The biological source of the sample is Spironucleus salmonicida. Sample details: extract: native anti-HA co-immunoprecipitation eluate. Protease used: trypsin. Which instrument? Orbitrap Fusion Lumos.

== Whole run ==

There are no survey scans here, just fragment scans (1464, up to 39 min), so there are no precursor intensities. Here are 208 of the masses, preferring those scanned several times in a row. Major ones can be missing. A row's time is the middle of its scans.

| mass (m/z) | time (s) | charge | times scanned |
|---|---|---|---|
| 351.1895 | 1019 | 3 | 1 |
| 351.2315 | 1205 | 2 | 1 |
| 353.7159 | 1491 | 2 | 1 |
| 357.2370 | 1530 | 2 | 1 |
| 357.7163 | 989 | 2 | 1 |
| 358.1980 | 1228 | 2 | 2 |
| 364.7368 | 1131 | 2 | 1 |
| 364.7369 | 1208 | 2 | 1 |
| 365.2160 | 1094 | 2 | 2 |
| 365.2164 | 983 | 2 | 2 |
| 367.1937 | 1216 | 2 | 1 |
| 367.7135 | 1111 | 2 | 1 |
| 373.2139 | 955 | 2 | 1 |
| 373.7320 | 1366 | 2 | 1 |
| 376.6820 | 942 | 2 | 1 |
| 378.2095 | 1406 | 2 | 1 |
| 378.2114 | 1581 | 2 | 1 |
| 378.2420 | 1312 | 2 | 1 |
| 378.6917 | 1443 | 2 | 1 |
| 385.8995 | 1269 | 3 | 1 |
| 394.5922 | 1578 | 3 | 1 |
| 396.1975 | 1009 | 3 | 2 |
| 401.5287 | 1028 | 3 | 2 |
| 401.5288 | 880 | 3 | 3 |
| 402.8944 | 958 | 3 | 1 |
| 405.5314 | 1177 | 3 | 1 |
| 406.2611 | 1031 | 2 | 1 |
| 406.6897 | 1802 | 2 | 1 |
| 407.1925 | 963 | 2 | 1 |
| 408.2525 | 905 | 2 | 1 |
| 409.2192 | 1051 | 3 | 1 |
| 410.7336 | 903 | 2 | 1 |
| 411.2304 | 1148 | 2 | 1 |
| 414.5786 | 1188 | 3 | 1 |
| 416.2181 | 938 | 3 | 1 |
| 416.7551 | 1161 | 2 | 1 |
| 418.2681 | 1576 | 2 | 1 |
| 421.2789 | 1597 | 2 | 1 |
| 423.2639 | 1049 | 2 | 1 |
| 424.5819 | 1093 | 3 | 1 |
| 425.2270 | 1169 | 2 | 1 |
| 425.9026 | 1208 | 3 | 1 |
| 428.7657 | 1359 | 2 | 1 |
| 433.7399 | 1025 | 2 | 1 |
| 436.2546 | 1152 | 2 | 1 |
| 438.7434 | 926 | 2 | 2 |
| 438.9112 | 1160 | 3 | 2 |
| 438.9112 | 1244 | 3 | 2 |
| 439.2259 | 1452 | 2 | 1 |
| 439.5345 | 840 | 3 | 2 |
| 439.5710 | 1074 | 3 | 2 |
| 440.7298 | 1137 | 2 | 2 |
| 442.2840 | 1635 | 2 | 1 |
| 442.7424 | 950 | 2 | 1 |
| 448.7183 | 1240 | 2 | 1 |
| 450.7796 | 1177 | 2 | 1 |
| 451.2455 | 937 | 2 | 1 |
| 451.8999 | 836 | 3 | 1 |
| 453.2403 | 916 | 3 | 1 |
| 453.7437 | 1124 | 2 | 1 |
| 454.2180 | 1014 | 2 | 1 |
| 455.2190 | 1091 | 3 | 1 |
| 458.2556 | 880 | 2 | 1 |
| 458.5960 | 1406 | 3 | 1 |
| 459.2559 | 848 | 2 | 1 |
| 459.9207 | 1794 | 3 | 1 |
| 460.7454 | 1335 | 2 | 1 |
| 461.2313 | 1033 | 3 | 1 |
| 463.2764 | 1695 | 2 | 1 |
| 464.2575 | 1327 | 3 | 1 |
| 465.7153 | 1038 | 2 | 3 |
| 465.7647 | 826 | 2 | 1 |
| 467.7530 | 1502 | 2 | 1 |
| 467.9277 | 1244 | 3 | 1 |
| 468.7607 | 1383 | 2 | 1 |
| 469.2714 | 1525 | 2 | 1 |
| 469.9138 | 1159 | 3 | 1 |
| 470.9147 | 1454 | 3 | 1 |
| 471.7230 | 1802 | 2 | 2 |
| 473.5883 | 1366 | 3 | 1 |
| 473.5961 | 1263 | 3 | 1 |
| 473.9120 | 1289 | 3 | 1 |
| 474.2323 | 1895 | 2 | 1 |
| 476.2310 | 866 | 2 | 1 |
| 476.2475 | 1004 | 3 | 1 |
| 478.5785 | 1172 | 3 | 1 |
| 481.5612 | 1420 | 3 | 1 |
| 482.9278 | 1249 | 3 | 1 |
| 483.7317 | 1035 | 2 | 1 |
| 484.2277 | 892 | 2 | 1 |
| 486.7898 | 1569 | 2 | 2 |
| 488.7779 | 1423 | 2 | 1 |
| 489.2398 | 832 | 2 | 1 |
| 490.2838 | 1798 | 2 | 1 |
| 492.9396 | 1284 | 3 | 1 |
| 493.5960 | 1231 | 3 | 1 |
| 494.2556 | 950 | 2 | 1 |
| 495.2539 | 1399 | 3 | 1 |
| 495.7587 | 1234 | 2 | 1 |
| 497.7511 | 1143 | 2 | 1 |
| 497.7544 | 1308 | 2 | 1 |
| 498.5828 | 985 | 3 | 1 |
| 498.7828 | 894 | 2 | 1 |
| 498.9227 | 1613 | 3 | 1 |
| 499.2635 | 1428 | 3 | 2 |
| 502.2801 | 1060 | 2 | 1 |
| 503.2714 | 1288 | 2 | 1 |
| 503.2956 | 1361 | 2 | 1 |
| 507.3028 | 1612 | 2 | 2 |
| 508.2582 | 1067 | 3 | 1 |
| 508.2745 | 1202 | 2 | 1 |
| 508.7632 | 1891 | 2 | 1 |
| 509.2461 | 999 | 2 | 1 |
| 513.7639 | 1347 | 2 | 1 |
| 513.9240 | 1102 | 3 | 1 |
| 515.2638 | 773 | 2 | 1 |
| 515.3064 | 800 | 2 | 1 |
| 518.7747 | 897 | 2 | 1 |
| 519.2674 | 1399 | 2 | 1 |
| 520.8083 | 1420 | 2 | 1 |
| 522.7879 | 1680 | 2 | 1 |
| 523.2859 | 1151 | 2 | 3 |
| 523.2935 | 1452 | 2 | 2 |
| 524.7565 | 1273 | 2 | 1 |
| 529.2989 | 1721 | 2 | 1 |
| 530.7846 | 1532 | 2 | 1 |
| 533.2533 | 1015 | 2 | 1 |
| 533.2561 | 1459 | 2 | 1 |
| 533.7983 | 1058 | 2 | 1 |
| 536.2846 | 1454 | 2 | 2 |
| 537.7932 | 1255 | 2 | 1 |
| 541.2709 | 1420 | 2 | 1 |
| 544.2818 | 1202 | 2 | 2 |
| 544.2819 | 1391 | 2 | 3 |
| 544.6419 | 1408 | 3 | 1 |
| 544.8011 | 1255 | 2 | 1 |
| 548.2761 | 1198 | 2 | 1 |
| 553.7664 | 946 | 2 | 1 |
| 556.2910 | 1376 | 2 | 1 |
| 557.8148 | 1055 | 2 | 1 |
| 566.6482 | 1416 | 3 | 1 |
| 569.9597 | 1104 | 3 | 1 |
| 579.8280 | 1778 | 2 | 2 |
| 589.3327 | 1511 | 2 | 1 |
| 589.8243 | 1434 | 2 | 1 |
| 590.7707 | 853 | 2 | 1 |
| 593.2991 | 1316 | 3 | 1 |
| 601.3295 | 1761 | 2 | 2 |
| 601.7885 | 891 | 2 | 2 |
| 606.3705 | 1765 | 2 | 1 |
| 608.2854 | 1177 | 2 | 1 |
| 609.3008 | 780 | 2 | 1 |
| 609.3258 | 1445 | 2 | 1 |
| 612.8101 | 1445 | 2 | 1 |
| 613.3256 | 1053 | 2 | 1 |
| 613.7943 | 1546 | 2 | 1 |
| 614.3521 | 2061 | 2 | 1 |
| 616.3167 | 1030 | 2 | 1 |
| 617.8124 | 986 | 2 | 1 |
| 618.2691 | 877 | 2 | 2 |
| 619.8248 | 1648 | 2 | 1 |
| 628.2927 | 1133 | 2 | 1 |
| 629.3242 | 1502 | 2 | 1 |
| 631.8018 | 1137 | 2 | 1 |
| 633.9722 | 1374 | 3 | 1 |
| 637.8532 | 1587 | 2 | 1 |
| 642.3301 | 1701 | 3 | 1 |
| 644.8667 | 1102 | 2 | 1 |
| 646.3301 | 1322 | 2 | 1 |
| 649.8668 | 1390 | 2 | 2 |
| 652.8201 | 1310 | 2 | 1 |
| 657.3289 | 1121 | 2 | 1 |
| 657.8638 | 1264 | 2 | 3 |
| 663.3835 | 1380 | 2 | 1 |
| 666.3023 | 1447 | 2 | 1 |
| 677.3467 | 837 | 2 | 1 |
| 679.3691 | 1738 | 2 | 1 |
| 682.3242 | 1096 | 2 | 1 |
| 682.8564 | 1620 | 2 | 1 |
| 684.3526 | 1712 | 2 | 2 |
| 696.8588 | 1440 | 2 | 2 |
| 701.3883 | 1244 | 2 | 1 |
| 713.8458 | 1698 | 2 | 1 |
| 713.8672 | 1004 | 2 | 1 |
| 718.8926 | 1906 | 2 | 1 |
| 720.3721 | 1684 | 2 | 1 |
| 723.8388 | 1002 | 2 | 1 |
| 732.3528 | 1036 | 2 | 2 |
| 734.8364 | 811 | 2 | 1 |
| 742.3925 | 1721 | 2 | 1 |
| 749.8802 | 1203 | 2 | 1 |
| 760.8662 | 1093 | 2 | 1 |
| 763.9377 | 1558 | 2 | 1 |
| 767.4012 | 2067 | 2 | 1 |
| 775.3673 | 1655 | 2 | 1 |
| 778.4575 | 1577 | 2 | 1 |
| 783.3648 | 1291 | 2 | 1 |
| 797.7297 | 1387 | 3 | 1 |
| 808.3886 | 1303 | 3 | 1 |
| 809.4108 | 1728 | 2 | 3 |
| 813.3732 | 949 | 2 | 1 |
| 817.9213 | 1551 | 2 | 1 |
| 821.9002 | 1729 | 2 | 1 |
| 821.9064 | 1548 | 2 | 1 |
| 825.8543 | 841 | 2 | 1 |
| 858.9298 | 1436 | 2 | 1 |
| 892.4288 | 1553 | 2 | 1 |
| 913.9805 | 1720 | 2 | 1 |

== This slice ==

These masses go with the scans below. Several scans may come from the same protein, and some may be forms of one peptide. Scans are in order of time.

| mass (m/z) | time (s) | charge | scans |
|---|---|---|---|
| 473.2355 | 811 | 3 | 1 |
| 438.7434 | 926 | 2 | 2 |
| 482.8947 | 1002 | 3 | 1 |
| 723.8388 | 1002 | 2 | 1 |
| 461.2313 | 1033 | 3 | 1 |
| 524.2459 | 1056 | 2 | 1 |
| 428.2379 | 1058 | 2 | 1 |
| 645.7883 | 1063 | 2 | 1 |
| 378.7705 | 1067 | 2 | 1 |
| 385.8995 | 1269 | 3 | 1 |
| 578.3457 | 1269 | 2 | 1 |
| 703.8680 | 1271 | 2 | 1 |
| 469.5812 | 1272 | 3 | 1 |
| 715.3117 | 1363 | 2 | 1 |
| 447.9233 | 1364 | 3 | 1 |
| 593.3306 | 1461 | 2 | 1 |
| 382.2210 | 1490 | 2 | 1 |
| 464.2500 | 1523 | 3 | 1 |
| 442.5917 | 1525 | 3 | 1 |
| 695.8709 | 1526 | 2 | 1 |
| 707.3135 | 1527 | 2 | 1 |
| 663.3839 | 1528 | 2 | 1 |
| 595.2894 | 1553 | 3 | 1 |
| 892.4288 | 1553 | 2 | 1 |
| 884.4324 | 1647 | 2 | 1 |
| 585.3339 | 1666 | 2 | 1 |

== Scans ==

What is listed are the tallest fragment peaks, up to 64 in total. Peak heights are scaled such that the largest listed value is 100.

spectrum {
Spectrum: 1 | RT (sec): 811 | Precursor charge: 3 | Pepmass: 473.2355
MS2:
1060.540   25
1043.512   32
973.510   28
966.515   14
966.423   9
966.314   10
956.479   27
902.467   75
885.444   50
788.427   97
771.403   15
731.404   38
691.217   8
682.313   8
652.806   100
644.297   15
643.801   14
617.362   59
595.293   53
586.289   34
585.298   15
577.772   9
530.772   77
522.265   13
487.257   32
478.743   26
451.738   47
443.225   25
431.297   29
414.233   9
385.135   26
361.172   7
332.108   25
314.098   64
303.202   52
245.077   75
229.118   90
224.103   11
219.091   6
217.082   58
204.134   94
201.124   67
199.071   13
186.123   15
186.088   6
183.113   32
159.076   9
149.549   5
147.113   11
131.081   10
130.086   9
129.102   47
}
What it could be:
- IDESANGNGEKVGK (99%)
Peak identities:
y13++: 652.806
y8: 788.427
y2: 204.134
b2: 229.118
y11++: 530.772
internal DE: 245.077
y9: 902.467
a2: 201.124
internal DES-H2O: 314.098
y6: 617.362
internal ES: 217.082
y12++: 595.293
y3: 303.202
y9-NH3: 885.444
y1-H2O: 129.102
y9++: 451.738
y7: 731.404
y12-H2O++: 586.289
y11-NH3: 1043.512
y10++: 487.257
y4: 431.297
y10: 973.510
y10-NH3: 956.479
y10-NH3++: 478.743
y9-NH3++: 443.225
internal DES: 332.108
y11: 1060.540
y13-NH3++: 644.297
y2-H2O: 186.123
y8-NH3: 771.403
y13-H2O++: 643.801
internal ES-H2O: 199.071
y11-NH3++: 522.265
y1: 147.113
internal SA-CO: 131.081
internal SA: 159.076
y1-NH3: 130.086
internal GEKV: 414.233
internal AN: 186.088

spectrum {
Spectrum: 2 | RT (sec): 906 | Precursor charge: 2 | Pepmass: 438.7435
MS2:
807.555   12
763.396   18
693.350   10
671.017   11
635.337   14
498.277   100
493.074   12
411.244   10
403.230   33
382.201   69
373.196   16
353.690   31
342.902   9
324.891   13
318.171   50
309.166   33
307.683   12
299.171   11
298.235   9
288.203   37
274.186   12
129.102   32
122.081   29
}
What it could be:
- IGAHSHVR (98%)
Peak identities:
y4: 498.277
y7++: 382.201
y5++: 318.171
y5-H2O++: 309.166
y6++: 353.690
y7: 763.396
y7-H2O++: 373.196
y5: 635.337
y2: 274.186
y3: 411.244

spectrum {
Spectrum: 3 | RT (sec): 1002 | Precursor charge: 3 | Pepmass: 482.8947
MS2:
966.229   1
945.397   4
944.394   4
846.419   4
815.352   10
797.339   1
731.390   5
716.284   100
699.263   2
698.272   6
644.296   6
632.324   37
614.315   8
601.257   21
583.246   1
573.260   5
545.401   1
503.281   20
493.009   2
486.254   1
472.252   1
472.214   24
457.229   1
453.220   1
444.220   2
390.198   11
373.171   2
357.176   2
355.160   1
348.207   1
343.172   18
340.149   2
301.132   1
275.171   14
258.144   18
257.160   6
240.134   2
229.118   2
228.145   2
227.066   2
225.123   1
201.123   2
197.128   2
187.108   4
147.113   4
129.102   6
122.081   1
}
What it could be:
- RADEEDVELDQK (99%)
Peak identities:
b6: 716.284
y5: 632.324
b4: 472.214
b5: 601.257
y4: 503.281
y2-NH3: 258.144
b3: 343.172
y2: 275.171
y3: 390.198
b7: 815.352
y5-H2O: 614.315
b6-H2O: 698.272
y1-H2O: 129.102
y2-H2O: 257.160
a5: 573.260
y6: 731.390
y7: 846.419
b8 13C: 945.397
b8: 944.394
y1: 147.113
b6-NH3: 699.263
internal LDQ: 357.176
internal VE-CO: 201.123
internal VE: 229.118
b2: 228.145
a4: 444.220
y3-NH3: 373.171
b5++: 301.132
y4-NH3: 486.254
internal DVEL: 457.229
b7-H2O: 797.339
b5-H2O: 583.246

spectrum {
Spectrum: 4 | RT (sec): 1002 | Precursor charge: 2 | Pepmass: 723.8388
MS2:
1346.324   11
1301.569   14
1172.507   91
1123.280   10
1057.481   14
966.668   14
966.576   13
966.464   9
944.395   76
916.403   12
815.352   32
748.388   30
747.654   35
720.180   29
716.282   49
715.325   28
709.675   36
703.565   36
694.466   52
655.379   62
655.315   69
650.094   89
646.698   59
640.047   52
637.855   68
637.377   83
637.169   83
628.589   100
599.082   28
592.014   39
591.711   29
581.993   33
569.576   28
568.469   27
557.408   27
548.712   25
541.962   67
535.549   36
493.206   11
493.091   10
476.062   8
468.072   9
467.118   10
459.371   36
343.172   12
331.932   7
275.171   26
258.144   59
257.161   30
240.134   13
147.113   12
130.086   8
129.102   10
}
Same neutral mass as scan 3, in a different charge state and at about the same time. Shared peaks include scan 3's b3, b6, b7, b8, y1 and y2.
What it could be:
- RADEEDVELDQK (99%)
Peak identities:
b10: 1172.507
b8: 944.395
y2-NH3: 258.144
b6: 716.282
b7: 815.352
y2-H2O: 257.161
precursor-NH3++: 715.325
y2: 275.171
b9: 1057.481
a8: 916.403
b3: 343.172
y1: 147.113
y1-H2O: 129.102
y1-NH3: 130.086

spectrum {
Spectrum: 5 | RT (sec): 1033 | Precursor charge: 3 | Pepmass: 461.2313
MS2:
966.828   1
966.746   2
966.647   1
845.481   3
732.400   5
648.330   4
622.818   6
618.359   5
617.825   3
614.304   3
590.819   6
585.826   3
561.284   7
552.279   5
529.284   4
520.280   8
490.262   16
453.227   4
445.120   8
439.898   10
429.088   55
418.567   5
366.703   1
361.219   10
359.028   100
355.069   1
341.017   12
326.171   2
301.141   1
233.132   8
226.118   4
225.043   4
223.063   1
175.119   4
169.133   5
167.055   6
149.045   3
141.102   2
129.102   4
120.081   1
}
What it could be:
- M[+15.9949]IEM[+15.9949]LNKESVR (99%)
Peak identities:
y4: 490.262
y3: 361.219
precursor-CH4SO+++: 439.898
a2: 233.132
y9++: 561.284
y5: 618.359
y9-H2O++: 552.279
y6: 732.400
y9-CH4SO++: 529.284
y1: 175.119
y10-CH4SO++: 585.826
y10++: 617.825
y7: 845.481
b3-CH4SO: 326.171
y6++: 366.703

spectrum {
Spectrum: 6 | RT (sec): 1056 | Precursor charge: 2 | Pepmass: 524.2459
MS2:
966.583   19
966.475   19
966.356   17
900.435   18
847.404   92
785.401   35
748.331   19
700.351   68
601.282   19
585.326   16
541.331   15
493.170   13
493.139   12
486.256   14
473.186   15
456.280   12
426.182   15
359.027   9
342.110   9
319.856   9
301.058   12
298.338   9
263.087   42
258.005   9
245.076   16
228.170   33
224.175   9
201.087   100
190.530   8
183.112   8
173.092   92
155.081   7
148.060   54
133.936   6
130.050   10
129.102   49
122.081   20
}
What it could be:
- AEVKIDEDE (85%)
Peak identities:
b2: 201.087
y7: 847.404
a2: 173.092
y1: 148.060
y2: 263.087
b7: 785.401
internal VK: 228.170
y6: 748.331
b8: 900.435
y2-H2O: 245.076
b5: 541.331
internal IDED: 473.186
internal KIDE: 486.256
internal VKID: 456.280
y1-H2O: 130.050

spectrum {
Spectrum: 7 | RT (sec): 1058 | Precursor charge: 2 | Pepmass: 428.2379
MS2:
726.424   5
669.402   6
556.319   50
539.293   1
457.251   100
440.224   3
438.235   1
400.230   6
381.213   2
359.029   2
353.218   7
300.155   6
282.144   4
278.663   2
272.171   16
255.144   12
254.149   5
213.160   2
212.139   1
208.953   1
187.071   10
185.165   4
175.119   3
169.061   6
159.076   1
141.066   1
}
What it could be:
- EGLVGQPR (99%)
Peak identities:
y4: 457.251
y5: 556.319
y2: 272.171
y2-NH3: 255.144
b2: 187.071
b2-H2O: 169.061
b3: 300.155
y6: 669.402
y3: 400.230
y7: 726.424
internal LV-CO: 185.165
b3-H2O: 282.144
y1: 175.119
y4-NH3: 440.224
b4-H2O: 381.213
y5++: 278.663
internal LV: 213.160
y5-NH3: 539.293
b5-H2O: 438.235
a2: 159.076

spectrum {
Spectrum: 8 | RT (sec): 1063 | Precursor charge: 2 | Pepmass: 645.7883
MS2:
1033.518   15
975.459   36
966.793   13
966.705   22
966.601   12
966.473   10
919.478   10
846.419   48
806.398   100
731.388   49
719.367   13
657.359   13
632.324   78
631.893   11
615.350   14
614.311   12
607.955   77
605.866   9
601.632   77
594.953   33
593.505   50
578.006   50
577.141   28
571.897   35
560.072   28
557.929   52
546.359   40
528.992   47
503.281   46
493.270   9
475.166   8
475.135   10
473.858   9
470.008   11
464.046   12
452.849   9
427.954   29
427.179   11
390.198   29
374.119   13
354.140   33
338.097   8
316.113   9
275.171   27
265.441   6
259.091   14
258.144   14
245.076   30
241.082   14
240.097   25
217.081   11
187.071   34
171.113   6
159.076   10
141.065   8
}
Relative to scan 3, the neutral mass is about 156.10 Da lighter. Recurring here: scan 3's y2, y3, y4, y5, y6 and y7. Shifted by that mass: that scan's b3 to 187.071 (b2 here), b4 to 316.113 (b3 here).
What it could be:
- ADEEDVELDQK (99%)
Peak identities:
y5: 632.324
y6: 731.388
y7: 846.419
y4: 503.281
y8: 975.459
b2: 187.071
y3: 390.198
y2: 275.171
y2-NH3: 258.144
internal DEE: 374.119
y5-H2O: 614.311
a2: 159.076
b3: 316.113

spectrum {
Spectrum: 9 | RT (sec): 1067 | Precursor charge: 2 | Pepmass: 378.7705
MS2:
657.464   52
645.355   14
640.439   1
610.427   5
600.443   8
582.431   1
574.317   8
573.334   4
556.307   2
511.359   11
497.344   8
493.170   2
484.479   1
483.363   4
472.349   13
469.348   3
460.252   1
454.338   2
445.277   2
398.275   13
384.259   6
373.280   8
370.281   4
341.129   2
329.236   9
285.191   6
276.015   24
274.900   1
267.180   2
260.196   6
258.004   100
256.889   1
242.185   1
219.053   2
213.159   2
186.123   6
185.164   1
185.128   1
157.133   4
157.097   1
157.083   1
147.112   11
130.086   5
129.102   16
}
What it could be:
- VGKVILK (95%)
Peak identities:
y6: 657.464
a2: 129.102
internal GKVI: 398.275
y4: 472.349
y1: 147.112
y6++: 329.236
b5: 497.344
y5: 600.443
y3: 373.280
y2: 260.196
b4: 384.259
internal GK: 186.123
b3: 285.191
y1-NH3: 130.086
b6: 610.427
a5: 469.348
b3-H2O: 267.180
internal VI: 213.159
y4-H2O: 454.338
y2-H2O: 242.185
a6: 582.431
y6-NH3: 640.439
b2: 157.097
internal VI-CO: 185.164

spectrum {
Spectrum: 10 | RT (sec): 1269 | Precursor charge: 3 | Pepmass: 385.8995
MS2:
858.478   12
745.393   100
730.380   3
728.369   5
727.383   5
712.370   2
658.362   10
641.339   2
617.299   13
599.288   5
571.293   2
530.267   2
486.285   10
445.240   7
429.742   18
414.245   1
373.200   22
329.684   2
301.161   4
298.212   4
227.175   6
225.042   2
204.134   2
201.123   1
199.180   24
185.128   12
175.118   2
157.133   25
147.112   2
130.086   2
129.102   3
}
What it could be:
- ALLISGRPGSGK (99%)
Peak identities:
y8: 745.393
a2: 157.133
internal LL-CO: 199.180
y8++: 373.200
y9++: 429.742
y9: 858.478
b2: 185.128
y7: 658.362
y10++: 486.285
y5: 445.240
internal LL: 227.175
y8-NH3: 728.369
y8-H2O: 727.383
internal SGR: 301.161
b3: 298.212
y1-H2O: 129.102
y7++: 329.684
y1-NH3: 130.086
y1: 147.112
y2: 204.134
y7-NH3: 641.339
internal ISGR: 414.245
internal IS: 201.123

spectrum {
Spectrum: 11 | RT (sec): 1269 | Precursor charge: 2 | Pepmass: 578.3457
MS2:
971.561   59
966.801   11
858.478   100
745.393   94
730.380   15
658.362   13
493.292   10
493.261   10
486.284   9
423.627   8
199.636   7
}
The same neutral mass as scan 10, at another charge and at about the same time. Recurring here: scan 10's y7, y8, y9 and y10++.
What it could be:
- ALLISGRPGSGK (90%)
Peak identities:
y9: 858.478
y8: 745.393
y10: 971.561
y7: 658.362
y10++: 486.284

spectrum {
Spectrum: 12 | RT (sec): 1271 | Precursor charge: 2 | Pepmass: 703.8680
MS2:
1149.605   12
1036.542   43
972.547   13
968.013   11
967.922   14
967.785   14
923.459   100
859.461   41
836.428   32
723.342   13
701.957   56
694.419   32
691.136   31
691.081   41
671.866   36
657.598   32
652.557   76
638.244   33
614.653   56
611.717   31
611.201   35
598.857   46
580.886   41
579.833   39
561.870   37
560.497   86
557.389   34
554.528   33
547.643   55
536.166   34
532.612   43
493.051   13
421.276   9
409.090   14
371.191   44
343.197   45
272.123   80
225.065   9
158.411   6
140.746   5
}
What it could be:
- VGDVISIDKM[+15.9949]TGR (90%)
Peak identities:
y8: 923.459
b3: 272.123
a4: 343.197
b4: 371.191
y9: 1036.542
y8-CH4SO: 859.461
precursor-CH4SO++: 671.866
y7: 836.428
y6: 723.342
y9-CH4SO: 972.547

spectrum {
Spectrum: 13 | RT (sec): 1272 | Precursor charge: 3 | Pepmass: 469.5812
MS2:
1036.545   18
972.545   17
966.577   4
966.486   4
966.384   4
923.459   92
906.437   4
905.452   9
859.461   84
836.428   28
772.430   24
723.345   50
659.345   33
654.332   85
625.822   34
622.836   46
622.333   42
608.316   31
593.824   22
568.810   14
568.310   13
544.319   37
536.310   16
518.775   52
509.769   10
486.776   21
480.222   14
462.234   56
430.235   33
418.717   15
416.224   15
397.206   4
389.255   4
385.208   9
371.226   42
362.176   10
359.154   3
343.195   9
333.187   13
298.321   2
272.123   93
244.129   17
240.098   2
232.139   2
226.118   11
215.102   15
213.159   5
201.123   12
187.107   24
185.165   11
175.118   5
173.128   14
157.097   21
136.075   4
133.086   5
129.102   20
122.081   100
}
Same neutral mass as scan 12, in a different charge state and at about the same time. Recurring here: that scan's b3, y6, y7, y8 and y9.
What it could be:
- VGDVISIDKM[+15.9949]TGR (99%)
Peak identities:
b3: 272.123
y8: 923.459
y12++: 654.332
y8-CH4SO: 859.461
y8++: 462.234
y9++: 518.775
y6: 723.345
y12-CH4SO++ 13C: 622.836
y12-CH4SO++: 622.333
y5-CH4SO: 544.319
y11++: 625.822
y6-CH4SO: 659.345
y8-CH4SO++: 430.235
y5: 608.316
y7: 836.428
y7-CH4SO: 772.430
internal DV-CO: 187.107
y11-CH4SO++: 593.824
b2: 157.097
y9-CH4SO++: 486.776
a2: 129.102
y9: 1036.545
a3: 244.129
y9-CH4SO: 972.545
y10-CH4SO++: 536.310
y7++: 418.717
y4-CH4SO: 416.224
internal DV: 215.102
internal IS-CO: 173.128
y10++ 13C: 568.810
y4: 480.222
y10++: 568.310
y3: 333.187
internal IS: 201.123
internal VI-CO: 185.165
y6++: 362.176
y9-H2O++: 509.769
internal GDVI: 385.208
y8-H2O: 905.452
y1: 175.118
internal VI: 213.159
y8-NH3: 906.437
y2: 232.139

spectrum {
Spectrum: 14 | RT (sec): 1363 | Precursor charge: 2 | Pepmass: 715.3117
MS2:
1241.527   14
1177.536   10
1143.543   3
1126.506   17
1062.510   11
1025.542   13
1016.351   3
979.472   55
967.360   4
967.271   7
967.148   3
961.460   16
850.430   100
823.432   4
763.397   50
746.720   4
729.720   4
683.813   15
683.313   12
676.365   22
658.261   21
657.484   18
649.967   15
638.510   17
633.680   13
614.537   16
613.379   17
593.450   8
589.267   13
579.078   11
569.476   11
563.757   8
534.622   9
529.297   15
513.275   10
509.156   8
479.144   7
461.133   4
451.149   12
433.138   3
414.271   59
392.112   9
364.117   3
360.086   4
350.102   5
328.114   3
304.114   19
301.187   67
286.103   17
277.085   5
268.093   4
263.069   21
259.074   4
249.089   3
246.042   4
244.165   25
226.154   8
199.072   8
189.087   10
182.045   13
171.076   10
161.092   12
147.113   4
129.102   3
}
What it could be:
- TSDM[+15.9949]ESSFDIGPK (99%)
Peak identities:
y8: 850.430
y3: 301.187
y4: 414.271
y9: 979.472
y7: 763.397
y2: 244.165
y6: 676.365
internal DM[+15.9949]: 263.069
b3: 304.114
b3-H2O: 286.103
y10: 1126.506
y9-H2O: 961.460
precursor-CH4SO++ 13C: 683.813
y5: 529.297
y11: 1241.527
precursor-CH4SO++: 683.313
b4: 451.149
a2: 161.092
y10-CH4SO: 1062.510
b2-H2O: 171.076
b2: 189.087
y11-CH4SO: 1177.536
internal DM[+15.9949]E: 392.112
y10++: 563.757
y2-H2O: 226.154
internal SDM[+15.9949]E: 479.144
internal SDM[+15.9949]: 350.102
internal M[+15.9949]E: 277.085
y1: 147.113
internal M[+15.9949]E-H2O: 259.074
internal M[+15.9949]ES: 364.117
y1-H2O: 129.102
b9: 1016.351
internal M[+15.9949]E-CO: 249.089
b4-H2O: 433.138

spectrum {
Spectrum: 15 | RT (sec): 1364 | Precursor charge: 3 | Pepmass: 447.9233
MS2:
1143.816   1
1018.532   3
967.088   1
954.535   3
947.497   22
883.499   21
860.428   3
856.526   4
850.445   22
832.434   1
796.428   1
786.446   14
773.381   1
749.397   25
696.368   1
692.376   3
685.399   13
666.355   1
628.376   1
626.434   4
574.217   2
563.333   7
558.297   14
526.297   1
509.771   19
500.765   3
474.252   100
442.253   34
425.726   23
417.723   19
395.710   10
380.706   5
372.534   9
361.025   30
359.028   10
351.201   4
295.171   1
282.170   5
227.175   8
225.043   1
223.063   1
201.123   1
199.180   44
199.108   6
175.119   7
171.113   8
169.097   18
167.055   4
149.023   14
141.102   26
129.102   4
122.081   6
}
What it could be:
- LLPAPTGELM[+15.9949]KR (99%)
Peak identities:
y8++: 474.252
a2: 199.180
y8-CH4SO++: 442.253
internal PA-CO: 141.102
y6: 749.397
y7++: 425.726
y7: 850.445
y8: 947.497
y8-CH4SO: 883.499
y9++: 509.771
internal PA: 169.097
y7-CH4SO: 786.446
y10++: 558.297
y6-CH4SO: 685.399
y10+++: 372.534
internal PT-CO: 171.113
b2: 227.175
y1: 175.119
y4: 563.333
internal PT: 199.108
y4++: 282.170
y9-CH4SO: 954.535
y9: 1018.532
y5: 692.376
y9-H2O++: 500.765
y7-H2O: 832.434
y5-CH4SO: 628.376
y10-CH4SO++: 526.297

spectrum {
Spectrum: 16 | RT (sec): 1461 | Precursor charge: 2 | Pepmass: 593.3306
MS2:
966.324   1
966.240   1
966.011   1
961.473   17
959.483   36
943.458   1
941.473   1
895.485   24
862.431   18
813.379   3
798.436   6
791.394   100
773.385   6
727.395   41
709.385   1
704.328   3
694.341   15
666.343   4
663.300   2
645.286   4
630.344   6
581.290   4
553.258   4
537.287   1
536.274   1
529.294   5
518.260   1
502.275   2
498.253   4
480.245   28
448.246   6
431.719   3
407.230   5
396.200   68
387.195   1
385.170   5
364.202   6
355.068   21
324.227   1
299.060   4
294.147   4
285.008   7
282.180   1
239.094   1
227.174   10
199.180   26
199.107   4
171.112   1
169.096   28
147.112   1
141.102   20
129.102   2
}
Against scan 15, the neutral mass is about 156.10 Da lighter. The peaks in common include that scan's b2. Shifted by that mass, divided by the ion's charge: that scan's y4 to 407.230 (y3 here), y5 to 536.274 (y4 here), y7 to 694.341 (y6 here), y8 to 791.394 (y7 here), y8++ to 396.200 (y7++ here).
What it could be:
- LLPAPTGELM[+15.9949]K (99%)
Peak identities:
y7: 791.394
y7++: 396.200
y7-CH4SO: 727.395
y9: 959.483
internal PA: 169.096
y9++: 480.245
a2: 199.180
y9-CH4SO: 895.485
internal PA-CO: 141.102
y8: 862.431
y6: 694.341
b2: 227.174
y9-CH4SO++: 448.246
y7-H2O: 773.385
y8-CH4SO: 798.436
y6-CH4SO: 630.344
y7-CH4SO++: 364.202
internal PTGE: 385.170
y3: 407.230
y5-CH4SO: 529.294
internal PTGEL: 498.253
internal PT: 199.107
y2: 294.147
internal PTGELM[+15.9949]: 645.286
internal PAPTGE: 553.258
y8++: 431.719
y1-H2O: 129.102
b3: 324.227
internal LPA: 282.180
y1: 147.112
internal PT-CO: 171.112
y9-H2O: 941.473
y4: 536.274
y4-H2O: 518.260
y7-H2O++: 387.195

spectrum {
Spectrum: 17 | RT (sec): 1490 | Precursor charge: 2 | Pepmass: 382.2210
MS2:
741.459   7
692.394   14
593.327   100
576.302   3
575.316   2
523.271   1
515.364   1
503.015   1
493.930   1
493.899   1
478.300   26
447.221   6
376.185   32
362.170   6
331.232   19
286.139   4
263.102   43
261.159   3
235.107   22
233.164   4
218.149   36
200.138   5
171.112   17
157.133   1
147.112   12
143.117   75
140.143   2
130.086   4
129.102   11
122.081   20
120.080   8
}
What it could be:
- AVDFLAK (98%)
Peak identities:
y5: 593.327
a2: 143.117
internal DF: 263.102
y2: 218.149
internal DFL: 376.185
y4: 478.300
internal DF-CO: 235.107
y3: 331.232
b2: 171.112
y6: 692.394
y1: 147.112
y1-H2O: 129.102
Imm-F: 120.080
internal VDF: 362.170
internal DFLA: 447.221
y2-H2O: 200.138
y1-NH3: 130.086
internal FL-CO: 233.164
b3: 286.139
internal FL: 261.159
y5-NH3: 576.302
y5-H2O: 575.316

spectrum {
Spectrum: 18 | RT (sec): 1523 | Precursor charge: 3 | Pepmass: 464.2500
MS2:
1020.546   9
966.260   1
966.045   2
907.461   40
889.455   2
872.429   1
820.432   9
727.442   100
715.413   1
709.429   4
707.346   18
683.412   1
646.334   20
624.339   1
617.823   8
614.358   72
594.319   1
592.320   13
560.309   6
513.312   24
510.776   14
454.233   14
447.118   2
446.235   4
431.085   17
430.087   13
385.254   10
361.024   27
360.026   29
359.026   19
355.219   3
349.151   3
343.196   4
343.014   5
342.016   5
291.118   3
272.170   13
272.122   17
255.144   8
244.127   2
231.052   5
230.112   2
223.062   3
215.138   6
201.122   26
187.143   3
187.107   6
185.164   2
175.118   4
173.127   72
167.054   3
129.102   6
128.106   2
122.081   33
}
Relative to scan 12, this peptide measures about 15.99 Da lighter. Recurring here: scan 12's b3. Shifted by that mass: that scan's y6 to 707.346, y7 to 820.432, y8 to 907.461, y9 to 1020.546.
What it could be:
- VGDVISIDKMTGR (99%)
Peak identities:
y8: 907.461
y12++: 646.334
y6: 707.346
b3: 272.122
y8++: 454.233
y9++: 510.776
y5: 592.320
y7: 820.432
y9: 1020.546
y11++: 617.823
a2: 129.102
y10++: 560.309
y1: 175.118
a3: 244.127
y8-H2O: 889.455

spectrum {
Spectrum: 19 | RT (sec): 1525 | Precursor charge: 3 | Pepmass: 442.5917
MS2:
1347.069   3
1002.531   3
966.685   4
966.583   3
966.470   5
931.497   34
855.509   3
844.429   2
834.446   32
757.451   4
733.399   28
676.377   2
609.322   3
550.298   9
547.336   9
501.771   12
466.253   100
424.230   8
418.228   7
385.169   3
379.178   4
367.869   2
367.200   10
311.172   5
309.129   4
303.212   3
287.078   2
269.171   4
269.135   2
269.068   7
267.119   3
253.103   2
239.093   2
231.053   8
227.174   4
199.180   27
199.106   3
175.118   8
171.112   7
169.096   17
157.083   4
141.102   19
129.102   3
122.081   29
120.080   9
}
Relative to scan 15, the neutral mass is about 15.99 Da lighter. The peaks in common include scan 15's b2 and y1. Shifted by that mass: that scan's y4 to 547.336, y5 to 676.377, y6 to 733.399, y7 to 834.446, y8 to 931.497.
What it could be:
- LLPAPTGELMKR (99%)
Peak identities:
y8++: 466.253
y8: 931.497
y7: 834.446
y6: 733.399
a2: 199.180
internal PA-CO: 141.102
internal PA: 169.096
y9++: 501.771
y6++: 367.200
y10++: 550.298
y4: 547.336
y1: 175.118
internal PT-CO: 171.112
b2: 227.174
y2: 303.212
y9: 1002.531
internal PTGE: 385.169
internal PT: 199.106
y5: 676.377

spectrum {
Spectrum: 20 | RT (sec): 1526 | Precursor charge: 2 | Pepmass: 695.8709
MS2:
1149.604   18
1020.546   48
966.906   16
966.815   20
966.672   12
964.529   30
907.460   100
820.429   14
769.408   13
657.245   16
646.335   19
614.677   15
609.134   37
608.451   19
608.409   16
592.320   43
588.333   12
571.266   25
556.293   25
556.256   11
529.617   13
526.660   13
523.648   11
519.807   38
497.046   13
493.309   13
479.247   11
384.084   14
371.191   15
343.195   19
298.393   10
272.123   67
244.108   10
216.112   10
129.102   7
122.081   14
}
The same neutral mass as scan 18, at another charge and at about the same time. The peaks in common include scan 18's b3, y5, y7, y8, y9 and y12++.
What it could be:
- VGDVISIDKMTGR (99%)
Peak identities:
y8: 907.460
b3: 272.123
y9: 1020.546
y5: 592.320
y12++: 646.335
a4: 343.195
b4: 371.191
y7: 820.429
a2: 129.102

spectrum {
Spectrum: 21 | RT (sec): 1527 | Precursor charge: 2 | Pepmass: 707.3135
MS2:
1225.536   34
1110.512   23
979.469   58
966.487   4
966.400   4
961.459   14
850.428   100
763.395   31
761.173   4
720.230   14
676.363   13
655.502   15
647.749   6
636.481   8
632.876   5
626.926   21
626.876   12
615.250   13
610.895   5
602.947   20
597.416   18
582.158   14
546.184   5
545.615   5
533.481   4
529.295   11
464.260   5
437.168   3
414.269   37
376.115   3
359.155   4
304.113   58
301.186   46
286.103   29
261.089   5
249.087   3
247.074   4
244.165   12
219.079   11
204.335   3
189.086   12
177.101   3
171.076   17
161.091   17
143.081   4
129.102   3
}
Compared with scan 14, this peptide measures about 16.00 Da lighter. Shared peaks include that scan's y2, y3, y4, y5, y6, y7, y8 and y9. Shifted by that mass: scan 14's y10 to 1110.512, y11 to 1225.536.
What it could be:
- TSDMESSFDIGPK (99%)
Peak identities:
y8: 850.428
b3: 304.113
y9: 979.469
y3: 301.186
y4: 414.269
y11: 1225.536
y7: 763.395
b3-H2O: 286.103
y10: 1110.512
a2: 161.091
b2-H2O: 171.076
y9-H2O: 961.459
y6: 676.363
b2: 189.086
y2: 244.165
y5: 529.295
internal DM-CO: 219.079
internal ME: 261.089
b5-H2O: 546.184
internal DM: 247.074
internal DME: 376.115
internal SSFD: 437.168
y1-H2O: 129.102

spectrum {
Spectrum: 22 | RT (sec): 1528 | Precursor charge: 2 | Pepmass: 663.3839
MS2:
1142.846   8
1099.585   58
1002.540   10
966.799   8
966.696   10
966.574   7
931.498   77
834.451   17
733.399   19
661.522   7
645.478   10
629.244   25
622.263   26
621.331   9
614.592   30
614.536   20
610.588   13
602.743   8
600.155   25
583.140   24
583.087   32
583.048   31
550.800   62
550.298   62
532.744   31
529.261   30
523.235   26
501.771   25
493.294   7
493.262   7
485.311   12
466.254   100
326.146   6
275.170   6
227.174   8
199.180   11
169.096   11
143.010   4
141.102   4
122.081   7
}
Same neutral mass as scan 19, at another charge and at about the same time. Shared peaks include that scan's b2, y6, y7, y8, y8++, y9, y9++ and y10++.
What it could be:
- LLPAPTGELMKR (90%)
Peak identities:
y8++: 466.254
y8: 931.498
y10++ 13C: 550.800
y10++: 550.298
y10: 1099.585
y9++: 501.771
y6: 733.399
y7: 834.451
a2: 199.180
internal PA: 169.096
y9: 1002.540
b2: 227.174
y9-NH3++: 493.262
internal PA-CO: 141.102

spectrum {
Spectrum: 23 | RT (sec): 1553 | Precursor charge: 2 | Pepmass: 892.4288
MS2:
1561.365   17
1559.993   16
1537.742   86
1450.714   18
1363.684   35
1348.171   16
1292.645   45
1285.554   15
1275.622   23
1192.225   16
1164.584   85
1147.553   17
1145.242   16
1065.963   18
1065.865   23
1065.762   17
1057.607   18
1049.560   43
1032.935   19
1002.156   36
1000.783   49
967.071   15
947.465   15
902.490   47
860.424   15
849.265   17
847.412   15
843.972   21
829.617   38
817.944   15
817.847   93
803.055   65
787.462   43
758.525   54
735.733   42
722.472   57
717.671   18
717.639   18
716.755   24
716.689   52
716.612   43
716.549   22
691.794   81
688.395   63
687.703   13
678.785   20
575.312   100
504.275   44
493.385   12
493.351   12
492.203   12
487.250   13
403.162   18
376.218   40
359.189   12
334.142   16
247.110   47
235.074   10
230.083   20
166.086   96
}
What it could be:
- VM[+15.9949]SSAQDFDVLAQQTK (99%)
Peak identities:
y5: 575.312
y14: 1537.742
y10: 1164.584
y6: 688.395
y8: 902.490
b2: 247.110
y11: 1292.645
y4: 504.275
y7: 787.462
y9: 1049.560
y3: 376.218
y12: 1363.684
y11-NH3: 1275.622
y13: 1450.714
b4-H2O: 403.162
y10-NH3: 1147.553
b3: 334.142
precursor-CH4SO++: 860.424
y4-NH3: 487.250
y3-NH3: 359.189
internal M[+15.9949]S: 235.074

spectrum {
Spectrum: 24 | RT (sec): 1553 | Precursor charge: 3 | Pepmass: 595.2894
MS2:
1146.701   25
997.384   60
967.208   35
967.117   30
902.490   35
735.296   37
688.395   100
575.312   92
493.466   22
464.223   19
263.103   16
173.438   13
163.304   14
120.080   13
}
The same neutral mass as scan 23, at another charge and at about the same time. The peaks in common include that scan's y5, y6 and y8.
What it could be:
- VM[+15.9949]SSAQDFDVLAQQTK (90%)
Peak identities:
y6: 688.395
y5: 575.312
b9: 997.384
b7: 735.296
y8: 902.490
internal DF: 263.103
Imm-F: 120.080

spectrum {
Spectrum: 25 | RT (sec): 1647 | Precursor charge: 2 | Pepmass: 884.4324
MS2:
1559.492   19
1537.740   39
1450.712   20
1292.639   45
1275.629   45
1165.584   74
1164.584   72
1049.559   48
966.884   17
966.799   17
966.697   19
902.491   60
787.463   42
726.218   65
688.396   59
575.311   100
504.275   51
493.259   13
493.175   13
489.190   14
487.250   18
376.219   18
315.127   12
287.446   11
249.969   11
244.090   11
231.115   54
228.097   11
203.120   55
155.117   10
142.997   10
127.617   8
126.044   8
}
Compared with scan 23, the neutral mass is about 15.99 Da lighter. Shared peaks include scan 23's y6, y7, y8, y9, y10, y11, y13 and y14. Moved by the same mass: scan 23's b2 to 231.115.
What it could be:
- VMSSAQDFDVLAQQTK (99%)
Peak identities:
y5: 575.311
y10 13C: 1165.584
y10: 1164.584
y8: 902.491
y6: 688.396
a2: 203.120
b2: 231.115
y4: 504.275
y9: 1049.559
y11: 1292.639
y7: 787.463
y14: 1537.740
y13: 1450.712
y4-NH3: 487.250
y3: 376.219
internal AQD: 315.127
internal QD: 244.090

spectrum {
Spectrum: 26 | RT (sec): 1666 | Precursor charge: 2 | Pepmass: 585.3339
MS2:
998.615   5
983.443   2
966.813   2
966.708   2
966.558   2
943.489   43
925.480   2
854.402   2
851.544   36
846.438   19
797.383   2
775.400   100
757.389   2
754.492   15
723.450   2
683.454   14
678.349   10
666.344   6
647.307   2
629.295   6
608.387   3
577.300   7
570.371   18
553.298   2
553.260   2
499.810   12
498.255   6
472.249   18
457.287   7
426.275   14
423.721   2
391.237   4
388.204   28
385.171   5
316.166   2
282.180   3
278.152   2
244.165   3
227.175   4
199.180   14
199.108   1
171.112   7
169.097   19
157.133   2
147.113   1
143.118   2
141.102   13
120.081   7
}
Compared with scan 16, the neutral mass is about 15.99 Da lighter. The peaks in common include that scan's b2 and y1. Moved by the same mass, divided by the ion's charge: that scan's y2 to 278.152, y3 to 391.237, y6 to 678.349, y7 to 775.400, y7++ to 388.204.
What it could be:
- LLPAPTGELMK (99%)
Peak identities:
y7: 775.400
y9: 943.489
y7++: 388.204
y8: 846.438
internal PA: 169.097
y9++: 472.249
a2: 199.180
internal PA-CO: 141.102
y6: 678.349
internal PT-CO: 171.112
y5: 577.300
internal PTGEL: 498.255
internal PTGELM: 629.295
internal PTGE: 385.171
y3: 391.237
b2: 227.175
internal LPA: 282.180
y7-H2O: 757.389
y8++: 423.721
y9-H2O: 925.480
internal PAPTGE: 553.260
y2: 278.152
internal PT: 199.108
y1: 147.113

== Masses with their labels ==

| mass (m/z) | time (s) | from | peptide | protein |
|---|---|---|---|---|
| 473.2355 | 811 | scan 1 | IDESANGNGEKVGK | RuvB-like helicase (V6M489) |
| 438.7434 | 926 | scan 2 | IGAHSHVR | RuvB-like helicase (V6M489) |
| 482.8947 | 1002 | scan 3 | RADEEDVELDQK | RuvB-like helicase (V6M489) |
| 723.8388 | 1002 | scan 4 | RADEEDVELDQK | RuvB-like helicase (V6M489) |
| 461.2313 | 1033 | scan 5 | M[+15.9949]IEM[+15.9949]LNKESVR | RuvB-like helicase (V6M489) |
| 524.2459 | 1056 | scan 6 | AEVKIDEDE | RuvB-like helicase (V6M489) |
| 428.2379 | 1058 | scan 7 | EGLVGQPR | RuvB-like helicase (V6M489) |
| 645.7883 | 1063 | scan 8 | ADEEDVELDQK | RuvB-like helicase (V6M489) |
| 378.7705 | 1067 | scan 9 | VGKVILK | RuvB-like helicase (V6M489) |
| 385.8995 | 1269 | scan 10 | ALLISGRPGSGK | RuvB-like helicase (V6M489) |
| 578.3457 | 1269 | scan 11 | ALLISGRPGSGK | RuvB-like helicase (V6M489) |
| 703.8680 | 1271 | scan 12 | VGDVISIDKM[+15.9949]TGR | RuvB-like helicase (V6M489) |
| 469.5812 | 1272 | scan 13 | VGDVISIDKM[+15.9949]TGR | RuvB-like helicase (V6M489) |
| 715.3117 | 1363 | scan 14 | TSDM[+15.9949]ESSFDIGPK | RuvB-like helicase (V6M489) |
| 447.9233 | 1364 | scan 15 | LLPAPTGELM[+15.9949]KR | RuvB-like helicase (V6M489) |
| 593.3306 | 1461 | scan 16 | LLPAPTGELM[+15.9949]K | RuvB-like helicase (V6M489) |
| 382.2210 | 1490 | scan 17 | AVDFLAK | RuvB-like helicase (V6M489) |
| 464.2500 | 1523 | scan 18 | VGDVISIDKMTGR | RuvB-like helicase (V6M489) |
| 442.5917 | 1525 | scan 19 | LLPAPTGELMKR | RuvB-like helicase (V6M489) |
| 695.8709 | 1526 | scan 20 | VGDVISIDKMTGR | RuvB-like helicase (V6M489) |
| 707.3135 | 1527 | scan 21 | TSDMESSFDIGPK | RuvB-like helicase (V6M489) |
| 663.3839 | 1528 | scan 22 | LLPAPTGELMKR | RuvB-like helicase (V6M489) |
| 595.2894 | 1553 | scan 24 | VM[+15.9949]SSAQDFDVLAQQTK | RuvB-like helicase (V6M489) |
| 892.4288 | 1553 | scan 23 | VM[+15.9949]SSAQDFDVLAQQTK | RuvB-like helicase (V6M489) |
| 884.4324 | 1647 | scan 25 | VMSSAQDFDVLAQQTK | RuvB-like helicase (V6M489) |
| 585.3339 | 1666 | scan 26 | LLPAPTGELMK | RuvB-like helicase (V6M489) |

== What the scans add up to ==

- Scans 1, 2, 3, 4, 5, 6, 7, 8, 9, 10, 11, 12, 13, 14, 15, 16, 17, 18, 19, 20, 21, 22, 23, 24, 25 and 26: 15 peptides of RuvB-like helicase (SS50377_11704, V6M489). These scans cover residues 8-15, 29-36, 57-68, 132-186, 193-220, 359-377 and 470-478 of its 478 residues.